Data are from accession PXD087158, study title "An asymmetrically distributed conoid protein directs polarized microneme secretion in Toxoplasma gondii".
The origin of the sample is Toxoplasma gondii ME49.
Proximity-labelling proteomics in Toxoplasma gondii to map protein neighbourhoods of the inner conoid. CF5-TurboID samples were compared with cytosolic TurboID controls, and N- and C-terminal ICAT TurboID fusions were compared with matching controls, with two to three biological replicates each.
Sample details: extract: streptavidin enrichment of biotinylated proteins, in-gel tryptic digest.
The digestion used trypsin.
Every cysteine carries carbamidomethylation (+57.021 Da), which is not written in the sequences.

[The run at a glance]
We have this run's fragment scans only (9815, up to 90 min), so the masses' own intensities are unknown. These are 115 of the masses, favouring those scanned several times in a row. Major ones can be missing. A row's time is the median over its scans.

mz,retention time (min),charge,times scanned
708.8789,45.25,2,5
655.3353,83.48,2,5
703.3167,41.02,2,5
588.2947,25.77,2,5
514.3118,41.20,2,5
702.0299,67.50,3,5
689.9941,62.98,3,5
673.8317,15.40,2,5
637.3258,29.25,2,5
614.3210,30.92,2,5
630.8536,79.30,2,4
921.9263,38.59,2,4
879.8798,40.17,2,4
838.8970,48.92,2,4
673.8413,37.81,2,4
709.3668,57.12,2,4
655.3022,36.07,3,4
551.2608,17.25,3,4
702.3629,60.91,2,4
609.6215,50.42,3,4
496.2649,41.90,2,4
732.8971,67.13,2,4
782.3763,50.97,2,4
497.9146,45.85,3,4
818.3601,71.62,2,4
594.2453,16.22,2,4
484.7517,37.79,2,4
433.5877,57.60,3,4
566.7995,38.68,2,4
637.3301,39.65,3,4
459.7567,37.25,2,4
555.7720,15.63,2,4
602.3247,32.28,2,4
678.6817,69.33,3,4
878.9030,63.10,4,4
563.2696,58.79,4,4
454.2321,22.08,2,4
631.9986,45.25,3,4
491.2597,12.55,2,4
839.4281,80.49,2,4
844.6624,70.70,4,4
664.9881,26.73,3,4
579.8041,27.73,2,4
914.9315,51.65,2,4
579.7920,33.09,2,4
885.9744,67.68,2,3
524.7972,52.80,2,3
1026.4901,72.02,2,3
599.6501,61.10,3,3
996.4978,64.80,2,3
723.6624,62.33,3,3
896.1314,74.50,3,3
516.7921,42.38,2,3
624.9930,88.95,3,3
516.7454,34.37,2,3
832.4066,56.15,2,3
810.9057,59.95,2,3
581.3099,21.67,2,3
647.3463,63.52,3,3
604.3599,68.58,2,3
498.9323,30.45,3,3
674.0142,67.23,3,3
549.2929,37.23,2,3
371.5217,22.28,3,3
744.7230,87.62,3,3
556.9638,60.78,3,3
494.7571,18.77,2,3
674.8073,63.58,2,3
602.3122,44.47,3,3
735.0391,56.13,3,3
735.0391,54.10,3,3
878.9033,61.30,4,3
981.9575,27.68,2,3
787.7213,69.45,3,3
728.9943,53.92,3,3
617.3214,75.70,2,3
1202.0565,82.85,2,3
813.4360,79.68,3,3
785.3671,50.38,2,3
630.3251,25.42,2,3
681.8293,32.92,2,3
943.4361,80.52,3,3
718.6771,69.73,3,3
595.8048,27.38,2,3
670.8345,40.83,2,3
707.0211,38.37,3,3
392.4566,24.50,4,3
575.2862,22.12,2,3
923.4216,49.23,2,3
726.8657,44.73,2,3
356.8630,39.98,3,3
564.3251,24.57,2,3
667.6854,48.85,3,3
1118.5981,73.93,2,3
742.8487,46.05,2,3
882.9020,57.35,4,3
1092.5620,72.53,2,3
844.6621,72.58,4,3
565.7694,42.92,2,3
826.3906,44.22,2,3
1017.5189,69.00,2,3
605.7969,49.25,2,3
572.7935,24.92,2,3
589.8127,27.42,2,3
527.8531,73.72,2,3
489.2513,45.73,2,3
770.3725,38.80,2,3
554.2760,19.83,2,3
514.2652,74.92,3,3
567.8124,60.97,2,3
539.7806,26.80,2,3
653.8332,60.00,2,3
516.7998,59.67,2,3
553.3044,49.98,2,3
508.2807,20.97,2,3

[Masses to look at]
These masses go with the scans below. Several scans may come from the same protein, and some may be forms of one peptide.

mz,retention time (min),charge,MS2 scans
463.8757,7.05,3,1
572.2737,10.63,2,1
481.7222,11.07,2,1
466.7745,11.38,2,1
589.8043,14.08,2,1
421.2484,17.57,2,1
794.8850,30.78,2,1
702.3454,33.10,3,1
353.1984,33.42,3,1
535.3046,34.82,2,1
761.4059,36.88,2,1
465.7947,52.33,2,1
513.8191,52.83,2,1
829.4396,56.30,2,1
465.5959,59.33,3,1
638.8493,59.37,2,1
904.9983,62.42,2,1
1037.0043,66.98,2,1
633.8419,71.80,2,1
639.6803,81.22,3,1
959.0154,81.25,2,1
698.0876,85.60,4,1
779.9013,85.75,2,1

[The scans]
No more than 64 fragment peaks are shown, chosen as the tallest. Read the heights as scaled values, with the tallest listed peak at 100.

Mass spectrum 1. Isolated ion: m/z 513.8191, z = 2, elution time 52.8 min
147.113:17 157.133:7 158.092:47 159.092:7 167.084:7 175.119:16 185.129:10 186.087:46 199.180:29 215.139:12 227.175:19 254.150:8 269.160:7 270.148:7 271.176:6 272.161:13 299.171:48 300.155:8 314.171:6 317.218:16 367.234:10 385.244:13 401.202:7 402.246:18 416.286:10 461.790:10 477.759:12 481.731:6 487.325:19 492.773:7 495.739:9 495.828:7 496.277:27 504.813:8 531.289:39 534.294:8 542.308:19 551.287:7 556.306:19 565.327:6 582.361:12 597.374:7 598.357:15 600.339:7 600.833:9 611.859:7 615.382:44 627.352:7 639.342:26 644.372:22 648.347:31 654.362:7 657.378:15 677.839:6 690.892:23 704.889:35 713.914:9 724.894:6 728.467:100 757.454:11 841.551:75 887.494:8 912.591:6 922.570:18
Candidate: NALLQAVGLK
Reliability: firm, 99%
Protein: AP2 domain transcription factor AP2VIIa-6 (TGRH88_035960, A0A7J6K719)
Peak assignments:
mz,ion
147.113,y1
157.133,AL-CO internal
158.092,a2
185.129,AL internal
186.087,b2
199.180,LL-CO internal
227.175,LL internal
271.176,a3
299.171,b3
317.218,y3
416.286,y4
487.325,y5
504.813,precursor-H2O++
598.357,y6-NH3
615.382,y6
728.467,y7
841.551,y8
912.591,y9

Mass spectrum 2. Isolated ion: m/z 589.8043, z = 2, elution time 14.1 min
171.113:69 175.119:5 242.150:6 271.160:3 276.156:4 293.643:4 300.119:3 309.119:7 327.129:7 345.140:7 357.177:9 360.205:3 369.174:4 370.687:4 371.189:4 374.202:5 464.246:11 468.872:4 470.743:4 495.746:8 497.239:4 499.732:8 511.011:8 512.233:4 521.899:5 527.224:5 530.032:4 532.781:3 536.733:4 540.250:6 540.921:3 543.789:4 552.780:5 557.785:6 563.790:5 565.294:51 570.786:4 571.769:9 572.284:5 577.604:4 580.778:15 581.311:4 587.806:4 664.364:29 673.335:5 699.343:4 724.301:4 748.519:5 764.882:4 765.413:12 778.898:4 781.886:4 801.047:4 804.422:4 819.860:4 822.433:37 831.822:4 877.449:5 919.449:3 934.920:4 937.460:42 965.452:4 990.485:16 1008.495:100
Candidate: AVADGTVTSTTR
Reliability: firm, 99%
Protein: AP2 domain transcription factor AP2VIIa-6 (TGRH88_035960, A0A7J6K719)
Peak assignments:
mz,ion
171.113,b2
175.119,y1
242.150,b3
345.140,ADGT internal
357.177,b4
374.202,y7-H2O++
464.246,y4
495.746,y10-H2O++
497.239,b6-H2O
565.294,y5
664.364,y6
765.413,y7
804.422,y8-H2O
822.433,y8
919.449,y9-H2O
937.460,y9
990.485,y10-H2O
1008.495,y10

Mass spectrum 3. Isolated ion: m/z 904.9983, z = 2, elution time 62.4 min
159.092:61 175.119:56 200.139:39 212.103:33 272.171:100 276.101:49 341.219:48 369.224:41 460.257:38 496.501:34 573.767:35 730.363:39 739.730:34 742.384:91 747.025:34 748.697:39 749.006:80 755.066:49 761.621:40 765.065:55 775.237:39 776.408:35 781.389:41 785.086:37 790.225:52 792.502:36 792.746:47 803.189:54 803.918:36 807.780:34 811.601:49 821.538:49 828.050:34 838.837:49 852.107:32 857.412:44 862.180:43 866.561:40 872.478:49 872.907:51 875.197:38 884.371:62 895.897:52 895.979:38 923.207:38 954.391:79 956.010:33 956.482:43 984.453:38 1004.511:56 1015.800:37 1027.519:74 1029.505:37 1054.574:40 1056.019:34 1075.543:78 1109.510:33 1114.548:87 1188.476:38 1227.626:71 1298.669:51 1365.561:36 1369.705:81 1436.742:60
Candidate: QVLVAALSAVDGASASPPR
Reliability: firm, 99%
Protein: Protein SEY1 homolog (TGME49_314970, S8G2I6)
Peak assignments:
mz,ion
175.119,y1
200.139,a2
272.171,y2
341.219,b3
369.224,y3
742.384,y8
857.412,y9
956.482,y10
1027.519,y11
1114.548,y12
1227.626,y13
1298.669,y14
1369.705,y15
Probably mixed in: AGM[+15.9949]VLTFAPVGLTTECK [z=2] - b3 276.101, y9 1004.511, y10 1075.543, y13 1436.742

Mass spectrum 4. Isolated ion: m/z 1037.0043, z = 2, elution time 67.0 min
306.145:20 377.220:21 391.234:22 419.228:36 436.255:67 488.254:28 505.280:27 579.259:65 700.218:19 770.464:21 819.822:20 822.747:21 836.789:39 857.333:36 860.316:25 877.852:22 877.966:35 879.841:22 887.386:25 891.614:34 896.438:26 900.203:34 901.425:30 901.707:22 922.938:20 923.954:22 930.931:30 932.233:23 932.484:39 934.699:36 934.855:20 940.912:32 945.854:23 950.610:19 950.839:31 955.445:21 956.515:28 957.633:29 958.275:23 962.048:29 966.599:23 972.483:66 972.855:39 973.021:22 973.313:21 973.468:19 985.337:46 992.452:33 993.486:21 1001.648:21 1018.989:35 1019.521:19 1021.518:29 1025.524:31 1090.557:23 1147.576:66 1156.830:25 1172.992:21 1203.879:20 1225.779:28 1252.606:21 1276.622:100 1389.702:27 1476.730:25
Candidate: EPPLCSLEGASADAAVQMVK
Reliability: firm, 99%
Protein: Transmembrane protein (TGME49_226710, S8F0Z6)
Peak assignments:
mz,ion
306.145,b3-H2O
377.220,y3
419.228,b4-H2O
488.254,y4-NH3
505.280,y4
579.259,b5-H2O
923.954,y18++
932.484,y9
972.483,y19++
1019.521,y10
1090.557,y11
1147.576,y12
1276.622,y13
1389.702,y14
1476.730,y15

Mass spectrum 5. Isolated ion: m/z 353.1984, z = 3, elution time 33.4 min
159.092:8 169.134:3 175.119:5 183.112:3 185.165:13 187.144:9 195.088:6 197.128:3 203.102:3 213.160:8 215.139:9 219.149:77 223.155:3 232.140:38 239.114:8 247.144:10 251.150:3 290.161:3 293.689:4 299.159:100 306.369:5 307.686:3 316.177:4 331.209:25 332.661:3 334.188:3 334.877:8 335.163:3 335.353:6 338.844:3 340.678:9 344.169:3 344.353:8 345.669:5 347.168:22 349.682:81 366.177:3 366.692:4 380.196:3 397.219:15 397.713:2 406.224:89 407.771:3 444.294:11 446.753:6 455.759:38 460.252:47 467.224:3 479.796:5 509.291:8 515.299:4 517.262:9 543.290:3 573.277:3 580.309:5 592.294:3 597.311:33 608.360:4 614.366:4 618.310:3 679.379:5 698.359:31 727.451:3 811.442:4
Candidate: FVLTHLDGR
Reliability: firm, 99%
Protein: DnaJ family chaperone, putative (TGME49_311240, A0A125YKU4)
Peak assignments:
mz,ion
175.119,y1
185.165,VL-CO internal
187.144,LT-CO internal
197.128,LT-H2O internal
213.160,VL internal
215.139,LT internal
219.149,a2
223.155,HL-CO internal
232.140,y2
239.114,TH internal
247.144,b2
251.150,HL internal
299.159,y5++
340.678,y6-H2O++
347.168,y3
349.682,y6++
366.177,HLD internal
397.219,y7-H2O++
397.713,y7-NH3++
406.224,y7++
446.753,y8-H2O++
455.759,y8++
460.252,y4
467.224,THLD internal
597.311,y5
698.359,y6
811.442,y7

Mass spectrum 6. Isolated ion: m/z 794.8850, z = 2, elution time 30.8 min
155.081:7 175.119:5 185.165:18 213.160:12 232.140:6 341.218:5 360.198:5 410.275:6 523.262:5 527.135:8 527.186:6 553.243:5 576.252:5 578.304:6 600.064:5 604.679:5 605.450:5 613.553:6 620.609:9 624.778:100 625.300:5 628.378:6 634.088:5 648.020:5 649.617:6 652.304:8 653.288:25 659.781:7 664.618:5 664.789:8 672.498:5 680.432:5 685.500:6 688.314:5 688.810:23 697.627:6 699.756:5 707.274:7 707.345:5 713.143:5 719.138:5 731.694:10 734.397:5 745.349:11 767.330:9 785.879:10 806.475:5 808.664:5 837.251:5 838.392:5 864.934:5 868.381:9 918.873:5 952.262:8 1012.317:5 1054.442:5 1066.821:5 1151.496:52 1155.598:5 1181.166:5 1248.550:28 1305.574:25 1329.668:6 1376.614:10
Candidate: VLAGPPGETDEYQGR
Reliability: firm, 99%
Protein: orotate phosphoribosyltransferase (TGME49_259660, A0A125YGM5)
Peak assignments:
mz,ion
155.081,GP internal
175.119,y1
185.165,a2
213.160,b2
232.140,y2
341.218,b4
360.198,y3
523.262,y4
576.252,y10++
624.778,y11++
652.304,y5
653.288,y12++
688.810,y13++
745.349,y14++
767.330,y6
785.879,precursor-H2O++
868.381,y7
1054.442,y9
1151.496,y10
1248.550,y11
1305.574,y12
1376.614,y13

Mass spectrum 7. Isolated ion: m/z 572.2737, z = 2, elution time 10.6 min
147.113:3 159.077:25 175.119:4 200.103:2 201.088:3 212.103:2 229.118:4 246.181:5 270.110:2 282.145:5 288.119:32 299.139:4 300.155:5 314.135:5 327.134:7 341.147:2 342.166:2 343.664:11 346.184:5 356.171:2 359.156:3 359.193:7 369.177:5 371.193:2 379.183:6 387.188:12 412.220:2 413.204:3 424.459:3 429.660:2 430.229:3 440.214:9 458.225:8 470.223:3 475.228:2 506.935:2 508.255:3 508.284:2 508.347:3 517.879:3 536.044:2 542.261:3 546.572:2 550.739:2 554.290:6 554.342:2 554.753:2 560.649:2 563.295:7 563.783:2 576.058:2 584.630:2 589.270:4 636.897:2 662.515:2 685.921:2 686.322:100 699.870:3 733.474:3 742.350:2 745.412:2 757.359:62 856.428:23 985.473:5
Candidate: SAEVAPNEGGGR
Reliability: firm, 99%
Protein: AP2 domain transcription factor AP2VIIa-6 (TGRH88_035960, A0A7J6K719)
Peak assignments:
mz,ion
159.077,b2
175.119,y1
201.088,AE internal
212.103,PN internal
229.118,EV internal
270.110,b3-H2O
282.145,AEV-H2O internal
288.119,b3
300.155,AEV internal
341.147,PNE internal
343.664,y7++
346.184,y4
359.193,a4
369.177,b4-H2O
371.193,AEVA internal
379.183,y8++
387.188,b4
430.229,a5
440.214,b5-H2O
458.225,b5
475.228,y5
589.270,y6
686.322,y7
757.359,y8
856.428,y9
985.473,y10

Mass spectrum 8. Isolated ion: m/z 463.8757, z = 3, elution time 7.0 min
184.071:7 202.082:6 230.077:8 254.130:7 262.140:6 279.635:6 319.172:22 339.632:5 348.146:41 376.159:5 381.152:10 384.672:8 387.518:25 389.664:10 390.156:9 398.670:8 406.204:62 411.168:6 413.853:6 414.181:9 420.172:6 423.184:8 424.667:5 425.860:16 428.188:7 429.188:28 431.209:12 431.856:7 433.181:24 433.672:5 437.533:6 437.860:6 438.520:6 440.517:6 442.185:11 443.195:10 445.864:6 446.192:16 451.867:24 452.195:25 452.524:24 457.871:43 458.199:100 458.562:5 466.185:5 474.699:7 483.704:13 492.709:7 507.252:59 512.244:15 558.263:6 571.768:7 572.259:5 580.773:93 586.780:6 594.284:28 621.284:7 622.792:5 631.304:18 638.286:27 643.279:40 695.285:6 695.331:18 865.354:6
Candidate: NDHRGDTSTSGSR
Reliability: firm, 99%
Protein: AP2 domain transcription factor AP2VIIa-6 (TGRH88_035960, A0A7J6K719)
Peak assignments:
mz,ion
184.071,b3++
202.082,a2
230.077,b2
254.130,y5++
319.172,y3
339.632,b6-NH3++
348.146,b6++
387.518,y11+++
389.664,b7-H2O++
390.156,b7-NH3++
398.670,b7++
406.204,y4
425.860,y12+++
433.181,b8-H2O++
433.672,b8-NH3++
442.185,b8++
457.871,precursor-H2O+++
458.199,precursor-NH3+++
483.704,b9-H2O++
492.709,b9++
507.252,y5
512.244,y10++
571.768,y11-H2O++
572.259,y11-NH3++
580.773,y11++
594.284,y6
638.286,y12++
695.285,b6
695.331,y7
865.354,b8-H2O

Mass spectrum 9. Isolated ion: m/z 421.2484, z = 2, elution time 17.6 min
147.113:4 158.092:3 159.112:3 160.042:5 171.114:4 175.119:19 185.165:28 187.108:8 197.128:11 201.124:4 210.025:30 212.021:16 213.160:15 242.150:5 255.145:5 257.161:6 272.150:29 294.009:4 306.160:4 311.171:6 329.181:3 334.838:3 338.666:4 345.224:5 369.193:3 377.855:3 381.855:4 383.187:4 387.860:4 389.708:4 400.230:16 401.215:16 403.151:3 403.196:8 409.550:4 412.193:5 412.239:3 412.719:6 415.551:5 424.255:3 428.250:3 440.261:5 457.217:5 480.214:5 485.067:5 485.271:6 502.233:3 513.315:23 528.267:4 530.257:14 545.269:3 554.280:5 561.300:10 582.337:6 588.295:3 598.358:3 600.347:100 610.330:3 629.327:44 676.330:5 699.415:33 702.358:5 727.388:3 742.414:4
Candidate: AAVSLQPR
Reliability: firm, 99%
Protein: Protein SEY1 homolog (TGME49_314970, S8G2I6)
Peak assignments:
mz,ion
158.092,y1-NH3
175.119,y1
242.150,b3
255.145,y2-NH3
257.161,y4++
311.171,b4-H2O
329.181,b4
400.230,y3
412.239,precursor-H2O++
424.255,b5-H2O
428.250,VSLQ internal
513.315,y4
582.337,y5-H2O
600.347,y5
699.415,y6

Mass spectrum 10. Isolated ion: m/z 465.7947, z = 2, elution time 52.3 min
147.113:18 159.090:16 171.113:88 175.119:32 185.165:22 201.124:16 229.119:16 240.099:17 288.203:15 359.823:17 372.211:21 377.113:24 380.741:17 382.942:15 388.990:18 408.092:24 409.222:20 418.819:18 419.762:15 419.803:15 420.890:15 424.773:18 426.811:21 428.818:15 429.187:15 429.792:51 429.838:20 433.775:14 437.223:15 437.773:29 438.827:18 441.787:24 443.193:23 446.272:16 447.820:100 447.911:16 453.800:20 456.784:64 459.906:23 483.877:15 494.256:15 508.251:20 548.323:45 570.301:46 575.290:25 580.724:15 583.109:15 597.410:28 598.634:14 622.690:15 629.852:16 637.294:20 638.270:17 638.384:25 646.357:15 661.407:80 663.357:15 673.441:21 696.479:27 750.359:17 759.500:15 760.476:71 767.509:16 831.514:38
Candidate: VAVLM[+15.9949]ILR
Reliability: firm, 99%
Protein: AP2 domain transcription factor AP2VIIa-6 (TGRH88_035960, A0A7J6K719)
Peak assignments:
mz,ion
171.113,b2
175.119,y1
288.203,y2
380.741,y6++
456.784,precursor-H2O++
548.323,y4
597.410,y5-CH4SO
661.407,y5
696.479,y6-CH4SO
760.476,y6
767.509,y7-CH4SO
831.514,y7

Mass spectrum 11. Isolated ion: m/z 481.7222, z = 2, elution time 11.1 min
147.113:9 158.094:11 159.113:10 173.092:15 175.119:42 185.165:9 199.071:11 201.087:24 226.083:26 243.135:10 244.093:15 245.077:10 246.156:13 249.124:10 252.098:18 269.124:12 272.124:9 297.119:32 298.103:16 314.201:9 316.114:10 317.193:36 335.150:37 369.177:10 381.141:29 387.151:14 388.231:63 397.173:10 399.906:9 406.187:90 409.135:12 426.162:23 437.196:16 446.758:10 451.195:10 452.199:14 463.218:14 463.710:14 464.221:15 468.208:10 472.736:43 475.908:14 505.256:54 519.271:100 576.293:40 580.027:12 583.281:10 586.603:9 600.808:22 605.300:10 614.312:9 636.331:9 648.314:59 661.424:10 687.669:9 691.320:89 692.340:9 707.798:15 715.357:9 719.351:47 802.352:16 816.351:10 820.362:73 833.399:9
Candidate: ENAEMAAAR
Reliability: firm, 99%
Protein: AP2 domain transcription factor AP2VIIa-6 (TGRH88_035960, A0A7J6K719)
Peak assignments:
mz,ion
158.094,y1-NH3
175.119,y1
226.083,b2-H2O
244.093,b2
246.156,y2
297.119,b3-H2O
298.103,b3-NH3
317.193,y3
388.231,y4
426.162,b4-H2O
519.271,y5
648.314,y6
719.351,y7
833.399,y8

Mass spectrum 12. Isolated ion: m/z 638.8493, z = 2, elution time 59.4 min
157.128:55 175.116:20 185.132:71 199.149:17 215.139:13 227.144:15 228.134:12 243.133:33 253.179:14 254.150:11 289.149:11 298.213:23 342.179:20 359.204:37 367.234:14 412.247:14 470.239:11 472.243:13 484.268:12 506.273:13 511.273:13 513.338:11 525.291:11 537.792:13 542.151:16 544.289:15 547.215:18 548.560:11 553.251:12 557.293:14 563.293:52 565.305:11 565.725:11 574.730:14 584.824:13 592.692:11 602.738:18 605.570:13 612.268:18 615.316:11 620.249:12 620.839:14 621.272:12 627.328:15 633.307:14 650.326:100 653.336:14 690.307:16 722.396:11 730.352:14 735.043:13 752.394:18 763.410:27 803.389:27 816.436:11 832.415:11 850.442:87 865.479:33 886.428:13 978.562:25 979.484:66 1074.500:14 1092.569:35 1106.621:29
Candidate: ALLESLSGFPSR
Reliability: firm, 99%
Protein: AP2 domain transcription factor AP2VIIa-6 (TGRH88_035960, A0A7J6K719)
Peak assignments:
mz,ion
215.139,LE-CO internal
243.133,LE internal
298.213,b3
342.179,y3-NH3
359.204,y3
506.273,y4
563.293,y5
650.326,y6
763.410,y7
850.442,y8
979.484,y9
1092.569,y10

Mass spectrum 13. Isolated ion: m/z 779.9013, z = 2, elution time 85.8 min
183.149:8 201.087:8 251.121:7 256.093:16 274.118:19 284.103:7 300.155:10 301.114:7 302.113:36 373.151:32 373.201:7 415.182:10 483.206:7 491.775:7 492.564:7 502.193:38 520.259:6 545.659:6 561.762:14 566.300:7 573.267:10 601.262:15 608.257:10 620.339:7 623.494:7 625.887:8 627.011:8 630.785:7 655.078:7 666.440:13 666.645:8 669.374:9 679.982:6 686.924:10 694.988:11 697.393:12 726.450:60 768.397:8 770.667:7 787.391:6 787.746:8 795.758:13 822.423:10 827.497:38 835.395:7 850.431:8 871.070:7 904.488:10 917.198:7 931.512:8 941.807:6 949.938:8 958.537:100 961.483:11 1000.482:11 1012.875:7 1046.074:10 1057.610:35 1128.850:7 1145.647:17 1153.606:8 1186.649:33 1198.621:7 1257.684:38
Candidate: DWAEVMTPLEIVR
Reliability: firm, 99%
Protein: Protein SEY1 homolog (TGME49_314970, S8G2I6)
Peak assignments:
mz,ion
201.087,AE internal
274.118,a2
284.103,b2-H2O
300.155,AEV internal
302.113,b2
373.151,b3
502.193,b4
573.267,a5
601.262,b5
620.339,y11-H2O++
726.450,y6
827.497,y7
958.537,y8
1057.610,y9
1186.649,y10
1257.684,y11

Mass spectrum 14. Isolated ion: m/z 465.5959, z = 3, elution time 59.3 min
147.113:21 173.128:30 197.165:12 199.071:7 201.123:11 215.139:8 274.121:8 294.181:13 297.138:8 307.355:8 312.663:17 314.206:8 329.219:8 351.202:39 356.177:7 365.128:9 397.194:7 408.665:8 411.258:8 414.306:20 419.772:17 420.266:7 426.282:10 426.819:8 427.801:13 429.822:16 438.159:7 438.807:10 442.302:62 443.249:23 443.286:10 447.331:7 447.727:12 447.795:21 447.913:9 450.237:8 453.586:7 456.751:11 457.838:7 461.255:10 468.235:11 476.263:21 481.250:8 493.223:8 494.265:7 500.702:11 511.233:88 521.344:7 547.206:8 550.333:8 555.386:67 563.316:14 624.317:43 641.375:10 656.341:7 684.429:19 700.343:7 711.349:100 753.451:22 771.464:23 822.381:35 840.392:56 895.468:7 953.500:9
Candidate: KISLLESLCGFK
Reliability: firm, 99%
Protein: DnaJ family chaperone, putative (TGME49_311240, A0A125YKU4)
Peak assignments:
mz,ion
147.113,y1
173.128,IS-CO internal
201.123,IS internal
274.121,LC internal
294.181,y2
312.663,y5++
314.206,ISL internal
329.219,b3
351.202,y3
356.177,y6++
365.128,CGF internal
414.306,a4
442.302,b4
443.249,SLLE internal
468.235,y8-H2O++
493.223,y4-H2O
511.233,y4
555.386,b5
624.317,y5
684.429,b6
711.349,y6
753.451,b7-H2O
771.464,b7
822.381,y7-H2O
840.392,y7

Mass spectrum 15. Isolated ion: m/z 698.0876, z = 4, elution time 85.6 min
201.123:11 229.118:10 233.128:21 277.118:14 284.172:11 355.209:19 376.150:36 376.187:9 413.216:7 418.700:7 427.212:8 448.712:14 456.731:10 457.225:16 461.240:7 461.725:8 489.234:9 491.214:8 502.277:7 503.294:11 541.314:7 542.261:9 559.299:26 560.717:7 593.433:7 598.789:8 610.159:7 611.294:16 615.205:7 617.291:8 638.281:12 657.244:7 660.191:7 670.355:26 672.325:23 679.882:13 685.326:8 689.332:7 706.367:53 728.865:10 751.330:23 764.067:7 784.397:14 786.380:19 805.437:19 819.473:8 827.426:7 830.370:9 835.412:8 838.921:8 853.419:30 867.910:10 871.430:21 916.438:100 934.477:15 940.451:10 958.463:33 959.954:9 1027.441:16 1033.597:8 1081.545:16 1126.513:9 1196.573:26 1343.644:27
Candidate: KPPAFENSSPYDLFDFEVFGFAHK
Reliability: firm, 99%
Protein: Protein SEY1 homolog (TGME49_314970, S8G2I6)
Peak assignments:
mz,ion
201.123,DL-CO internal
229.118,DL internal
277.118,FE internal
284.172,y2
355.209,y3
376.150,PYD internal
376.187,DLF internal
413.216,PPAF internal
427.212,b8-H2O++
489.234,PYDL internal
491.214,DLFD internal
502.277,y4
541.314,b5
542.261,PPAFE internal
559.299,y5
598.789,y10++
611.294,y15+++
670.355,b6
672.325,y11++
706.367,y6
728.865,y12++
751.330,PYDLFD internal
784.397,b7
786.380,y13++
805.437,y7
853.419,b8-H2O
867.910,y14++
871.430,b8
916.438,y15++
934.477,y8
940.451,b9-H2O
958.463,b9
959.954,y16++
1081.545,y9
1196.573,y10
1343.644,y11

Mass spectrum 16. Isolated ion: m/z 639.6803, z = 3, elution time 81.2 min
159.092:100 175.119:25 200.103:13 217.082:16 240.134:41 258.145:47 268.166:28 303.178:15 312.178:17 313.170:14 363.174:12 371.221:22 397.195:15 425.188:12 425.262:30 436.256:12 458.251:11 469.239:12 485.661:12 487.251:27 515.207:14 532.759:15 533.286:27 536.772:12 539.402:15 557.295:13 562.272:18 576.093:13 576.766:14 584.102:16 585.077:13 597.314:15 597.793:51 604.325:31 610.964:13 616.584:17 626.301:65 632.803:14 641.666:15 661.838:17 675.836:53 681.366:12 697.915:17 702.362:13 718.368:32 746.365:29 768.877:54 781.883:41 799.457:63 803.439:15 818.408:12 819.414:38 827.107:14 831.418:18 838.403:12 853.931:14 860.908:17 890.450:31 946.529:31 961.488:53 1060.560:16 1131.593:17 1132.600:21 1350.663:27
Candidate: ASVLSSLGAAVAATNAMVQR
Reliability: firm, 99%
Protein: Protein SEY1 homolog (TGME49_314970, S8G2I6)
Peak assignments:
mz,ion
175.119,y1
200.103,GAA internal
240.134,b3-H2O
258.145,b3
303.178,y2
533.286,y4
557.295,y11-H2O++
604.325,y5
718.368,y6
819.414,y7
890.450,y8
961.488,y9
1060.560,y10
1131.593,y11
1132.600,y11 iso1
Probably mixed in: TKAGEHDVVGEAGVWVAASEEEFGGFIIHR [z=5] - y2 312.178, y3 425.262, b5 487.251, y7 799.457, b8 838.403, y8 946.529, b14 1350.663

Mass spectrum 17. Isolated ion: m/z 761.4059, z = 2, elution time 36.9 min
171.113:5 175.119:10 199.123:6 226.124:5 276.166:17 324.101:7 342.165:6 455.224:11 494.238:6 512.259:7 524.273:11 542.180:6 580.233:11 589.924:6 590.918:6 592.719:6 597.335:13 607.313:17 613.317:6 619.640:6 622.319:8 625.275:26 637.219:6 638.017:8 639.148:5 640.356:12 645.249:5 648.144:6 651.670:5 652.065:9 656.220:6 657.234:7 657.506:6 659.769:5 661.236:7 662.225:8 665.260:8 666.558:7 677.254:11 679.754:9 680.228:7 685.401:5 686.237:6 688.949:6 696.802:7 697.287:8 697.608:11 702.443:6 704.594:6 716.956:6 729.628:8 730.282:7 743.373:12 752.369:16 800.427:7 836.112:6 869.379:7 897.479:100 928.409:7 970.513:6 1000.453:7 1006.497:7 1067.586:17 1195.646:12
Candidate: TPQQGLPPVNVDTR
Reliability: good, 90%
Protein: AP2 domain transcription factor AP2VIIa-6 (TGRH88_035960, A0A7J6K719)
Peak assignments:
mz,ion
171.113,a2
175.119,y1
276.166,y2
455.224,b4
494.238,b5-H2O
622.319,PPVNVD internal
800.427,y7
897.479,y8
1067.586,y10
1195.646,y11

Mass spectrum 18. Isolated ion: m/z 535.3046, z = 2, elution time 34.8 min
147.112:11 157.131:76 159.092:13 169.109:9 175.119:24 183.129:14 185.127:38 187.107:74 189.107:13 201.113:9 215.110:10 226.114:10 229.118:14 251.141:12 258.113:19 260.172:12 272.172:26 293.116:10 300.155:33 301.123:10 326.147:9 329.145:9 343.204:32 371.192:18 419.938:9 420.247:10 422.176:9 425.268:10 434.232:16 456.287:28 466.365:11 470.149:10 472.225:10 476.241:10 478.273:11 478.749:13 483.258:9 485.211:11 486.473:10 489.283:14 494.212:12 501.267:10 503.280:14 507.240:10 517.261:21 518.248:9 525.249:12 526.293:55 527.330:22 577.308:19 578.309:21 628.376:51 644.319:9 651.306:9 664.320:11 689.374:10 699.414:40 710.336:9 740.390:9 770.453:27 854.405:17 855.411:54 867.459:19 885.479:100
Candidate: AIDAATALAPR
Reliability: firm, 99%
Protein: AP2 domain transcription factor AP2VIIa-6 (TGRH88_035960, A0A7J6K719)
Peak assignments:
mz,ion
157.131,a2
175.119,y1
185.127,b2
229.118,ID internal
272.172,y2
300.155,b3
343.204,y3
371.192,b4
434.232,y9-H2O++
456.287,y4
526.293,precursor-H2O++
527.330,y5
628.376,y6
699.414,y7
770.453,y8
867.459,y9-H2O
885.479,y9

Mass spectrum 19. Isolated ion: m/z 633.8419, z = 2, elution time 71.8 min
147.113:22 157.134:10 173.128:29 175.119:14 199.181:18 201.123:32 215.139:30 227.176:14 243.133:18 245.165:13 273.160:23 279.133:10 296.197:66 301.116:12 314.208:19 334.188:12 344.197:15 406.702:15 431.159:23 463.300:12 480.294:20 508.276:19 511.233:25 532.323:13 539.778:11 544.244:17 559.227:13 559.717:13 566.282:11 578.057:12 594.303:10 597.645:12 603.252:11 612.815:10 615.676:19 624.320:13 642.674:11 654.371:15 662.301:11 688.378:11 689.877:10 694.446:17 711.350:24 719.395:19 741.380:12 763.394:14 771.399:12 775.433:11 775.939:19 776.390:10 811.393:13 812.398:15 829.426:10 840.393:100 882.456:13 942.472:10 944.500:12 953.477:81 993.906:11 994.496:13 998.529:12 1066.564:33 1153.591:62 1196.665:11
Relative to scan 14, this peptide measures about 128.10 Da lighter. Shared peaks include scan 14's y1, y4, y5, y6 and y7. Shifted by that mass: that scan's b3 to 201.123 (b2 here), b4 to 314.208 (b3 here).
Candidate: ISLLESLCGFK
Reliability: firm, 99%
Protein: DnaJ family chaperone, putative (TGME49_311240, A0A125YKU4)
Peak assignments:
mz,ion
147.113,y1
173.128,a2
199.181,LL-CO internal
201.123,b2
215.139,LE-CO internal
227.176,LL internal
243.133,LE internal
296.197,b3-H2O
314.208,b3
511.233,y4
624.320,y5
711.350,y6
840.393,y7
953.477,y8
1066.564,y9
1153.591,y10

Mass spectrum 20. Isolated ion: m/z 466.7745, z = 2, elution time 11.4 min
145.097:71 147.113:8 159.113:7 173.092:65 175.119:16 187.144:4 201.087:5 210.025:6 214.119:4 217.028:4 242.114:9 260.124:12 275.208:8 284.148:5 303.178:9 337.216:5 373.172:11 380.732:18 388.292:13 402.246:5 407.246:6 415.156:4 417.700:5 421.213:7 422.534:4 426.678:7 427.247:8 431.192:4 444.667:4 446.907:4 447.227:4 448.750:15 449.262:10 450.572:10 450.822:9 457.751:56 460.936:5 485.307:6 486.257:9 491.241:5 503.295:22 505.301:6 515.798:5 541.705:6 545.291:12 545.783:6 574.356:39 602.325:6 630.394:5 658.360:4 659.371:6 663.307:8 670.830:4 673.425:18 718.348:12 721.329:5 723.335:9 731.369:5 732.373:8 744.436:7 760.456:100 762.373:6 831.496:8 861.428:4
Candidate: TASVADIKK
Reliability: firm, 99%
Protein: DnaJ family chaperone, putative (TGME49_311240, A0A125YKU4)
Peak assignments:
mz,ion
145.097,a2
147.113,y1
173.092,b2
242.114,b3-H2O
260.124,b3
275.208,y2
337.216,y6++
373.172,SVAD internal
380.732,y7++
388.292,y3
407.246,y8-H2O++
485.307,y4-H2O
574.356,y5
673.425,y6
760.456,y7
831.496,y8

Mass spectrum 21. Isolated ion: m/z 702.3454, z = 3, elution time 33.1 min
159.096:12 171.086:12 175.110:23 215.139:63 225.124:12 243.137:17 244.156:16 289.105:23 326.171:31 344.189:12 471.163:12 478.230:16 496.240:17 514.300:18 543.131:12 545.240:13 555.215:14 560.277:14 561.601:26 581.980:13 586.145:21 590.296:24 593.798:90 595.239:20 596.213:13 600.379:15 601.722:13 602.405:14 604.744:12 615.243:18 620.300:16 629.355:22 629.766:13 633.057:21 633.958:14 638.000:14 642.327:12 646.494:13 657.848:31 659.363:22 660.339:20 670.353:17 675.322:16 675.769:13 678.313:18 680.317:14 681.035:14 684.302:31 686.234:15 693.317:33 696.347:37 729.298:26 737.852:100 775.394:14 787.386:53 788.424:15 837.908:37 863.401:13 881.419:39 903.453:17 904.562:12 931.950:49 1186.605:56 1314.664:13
Candidate: ELTSTVCGAPSVQDEEVKR
Reliability: firm, 99%
Protein: AP2 domain transcription factor AP2VIIa-6 (TGRH88_035960, A0A7J6K719)
Peak assignments:
mz,ion
215.139,a2
225.124,b2-H2O
243.137,b2
326.171,b3-H2O
514.300,y4-NH3
696.347,precursor-H2O+++
737.852,y13++
775.394,y6
787.386,y14++
837.908,y15++
881.419,y16++
903.453,y7
931.950,y17++
1186.605,y10
1314.664,y12

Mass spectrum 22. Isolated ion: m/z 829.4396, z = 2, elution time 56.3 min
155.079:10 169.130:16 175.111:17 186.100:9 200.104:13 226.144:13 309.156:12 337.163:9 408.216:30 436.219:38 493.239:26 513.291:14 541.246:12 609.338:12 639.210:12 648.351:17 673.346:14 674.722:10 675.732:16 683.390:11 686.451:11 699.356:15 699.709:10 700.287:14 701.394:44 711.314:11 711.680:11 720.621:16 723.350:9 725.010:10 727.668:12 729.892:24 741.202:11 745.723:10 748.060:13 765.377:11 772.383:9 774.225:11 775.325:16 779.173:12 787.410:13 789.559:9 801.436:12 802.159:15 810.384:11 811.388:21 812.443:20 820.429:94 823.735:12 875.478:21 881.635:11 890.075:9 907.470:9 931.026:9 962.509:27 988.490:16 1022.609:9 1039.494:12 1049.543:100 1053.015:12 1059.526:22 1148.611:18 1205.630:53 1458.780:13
Candidate: QAGPVGVSSGGLSCLIR
Reliability: good, 90%
Protein: AP2 domain transcription factor AP2VIIa-6 (TGRH88_035960, A0A7J6K719)
Peak assignments:
mz,ion
200.104,b2
436.219,b5-NH3
493.239,b6-NH3
609.338,b7
648.351,y5
729.892,y15++
801.436,y7-NH3
820.429,precursor-H2O++
875.478,y8
962.509,y9
1049.543,y10
1148.611,y11
1205.630,y12
1458.780,y15

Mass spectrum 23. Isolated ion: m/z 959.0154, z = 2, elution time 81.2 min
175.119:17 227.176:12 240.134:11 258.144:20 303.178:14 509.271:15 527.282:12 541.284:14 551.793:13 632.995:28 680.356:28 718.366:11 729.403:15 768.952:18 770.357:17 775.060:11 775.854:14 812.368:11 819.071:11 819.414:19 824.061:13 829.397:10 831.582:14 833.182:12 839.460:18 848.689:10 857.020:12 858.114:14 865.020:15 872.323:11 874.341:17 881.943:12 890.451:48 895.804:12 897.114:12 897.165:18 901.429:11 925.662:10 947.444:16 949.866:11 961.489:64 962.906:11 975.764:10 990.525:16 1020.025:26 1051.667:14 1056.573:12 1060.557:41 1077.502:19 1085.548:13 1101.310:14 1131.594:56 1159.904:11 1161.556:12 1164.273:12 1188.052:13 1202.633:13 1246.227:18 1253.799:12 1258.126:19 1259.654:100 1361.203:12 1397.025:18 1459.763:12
Same neutral mass as scan 16, at another charge and at about the same time. Recurring here: that scan's y1, y2, y6, y7, y8, y9, y10 and y11.
Candidate: ASVLSSLGAAVAATNAMVQR
Reliability: firm, 99%
Protein: Protein SEY1 homolog (TGME49_314970, S8G2I6)
Peak assignments:
mz,ion
175.119,y1
240.134,b3-H2O
258.144,b3
303.178,y2
527.282,b6-H2O
718.366,y6
819.414,y7
839.460,b10-H2O
890.451,y8
961.489,y9
1060.557,y10
1131.594,y11
1202.633,y12
1259.654,y13
1459.763,y15

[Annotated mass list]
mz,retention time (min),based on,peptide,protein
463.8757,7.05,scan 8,NDHRGDTSTSGSR,AP2 domain transcription factor AP2VIIa-6 (A0A7J6K719)
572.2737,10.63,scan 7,SAEVAPNEGGGR,AP2 domain transcription factor AP2VIIa-6 (A0A7J6K719)
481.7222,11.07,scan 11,ENAEMAAAR,AP2 domain transcription factor AP2VIIa-6 (A0A7J6K719)
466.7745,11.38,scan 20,TASVADIKK,"DnaJ family chaperone, putative (A0A125YKU4)"
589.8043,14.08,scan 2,AVADGTVTSTTR,AP2 domain transcription factor AP2VIIa-6 (A0A7J6K719)
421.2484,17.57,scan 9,AAVSLQPR,Protein SEY1 homolog (S8G2I6)
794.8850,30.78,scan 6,VLAGPPGETDEYQGR,orotate phosphoribosyltransferase (A0A125YGM5)
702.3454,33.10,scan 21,ELTSTVCGAPSVQDEEVKR,AP2 domain transcription factor AP2VIIa-6 (A0A7J6K719)
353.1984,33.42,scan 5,FVLTHLDGR,"DnaJ family chaperone, putative (A0A125YKU4)"
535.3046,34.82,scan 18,AIDAATALAPR,AP2 domain transcription factor AP2VIIa-6 (A0A7J6K719)
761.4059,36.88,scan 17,TPQQGLPPVNVDTR,AP2 domain transcription factor AP2VIIa-6 (A0A7J6K719)
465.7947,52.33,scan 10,VAVLM[+15.9949]ILR,AP2 domain transcription factor AP2VIIa-6 (A0A7J6K719)
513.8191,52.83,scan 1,NALLQAVGLK,AP2 domain transcription factor AP2VIIa-6 (A0A7J6K719)
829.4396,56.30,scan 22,QAGPVGVSSGGLSCLIR,AP2 domain transcription factor AP2VIIa-6 (A0A7J6K719)
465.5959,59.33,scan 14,KISLLESLCGFK,"DnaJ family chaperone, putative (A0A125YKU4)"
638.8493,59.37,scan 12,ALLESLSGFPSR,AP2 domain transcription factor AP2VIIa-6 (A0A7J6K719)
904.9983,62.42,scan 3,QVLVAALSAVDGASASPPR,Protein SEY1 homolog (S8G2I6)
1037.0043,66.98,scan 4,EPPLCSLEGASADAAVQMVK,Transmembrane protein (S8F0Z6)
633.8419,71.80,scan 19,ISLLESLCGFK,"DnaJ family chaperone, putative (A0A125YKU4)"
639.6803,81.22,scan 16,ASVLSSLGAAVAATNAMVQR,Protein SEY1 homolog (S8G2I6)
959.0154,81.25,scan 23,ASVLSSLGAAVAATNAMVQR,Protein SEY1 homolog (S8G2I6)
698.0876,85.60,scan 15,KPPAFENSSPYDLFDFEVFGFAHK,Protein SEY1 homolog (S8G2I6)
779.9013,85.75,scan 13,DWAEVMTPLEIVR,Protein SEY1 homolog (S8G2I6)

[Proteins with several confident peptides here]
- Scans 1, 2, 7, 8, 10, 11, 12, 17, 18, 21 and 22: 11 peptides of AP2 domain transcription factor AP2VIIa-6 (TGRH88_035960, A0A7J6K719). These scans cover residues 220-236, 409-420, 585-594, 690-703, 896-914, 932-943, 1003-1015, 1221-1229, 1519-1530, 1549-1559 and 2342-2349 of its 2438 residues.
- Scans 3, 9, 13, 15, 16 and 23: 5 peptides of Protein SEY1 homolog (TGME49_314970, S8G2I6). These scans cover residues 192-204, 221-244, 316-335, 821-839 and 875-882 of its 893 residues.
- Scans 5, 14, 19 and 20: 4 peptides of DnaJ family chaperone, putative (TGME49_311240, A0A125YKU4). These scans cover residues 39-47 and 284-304 of its 426 residues.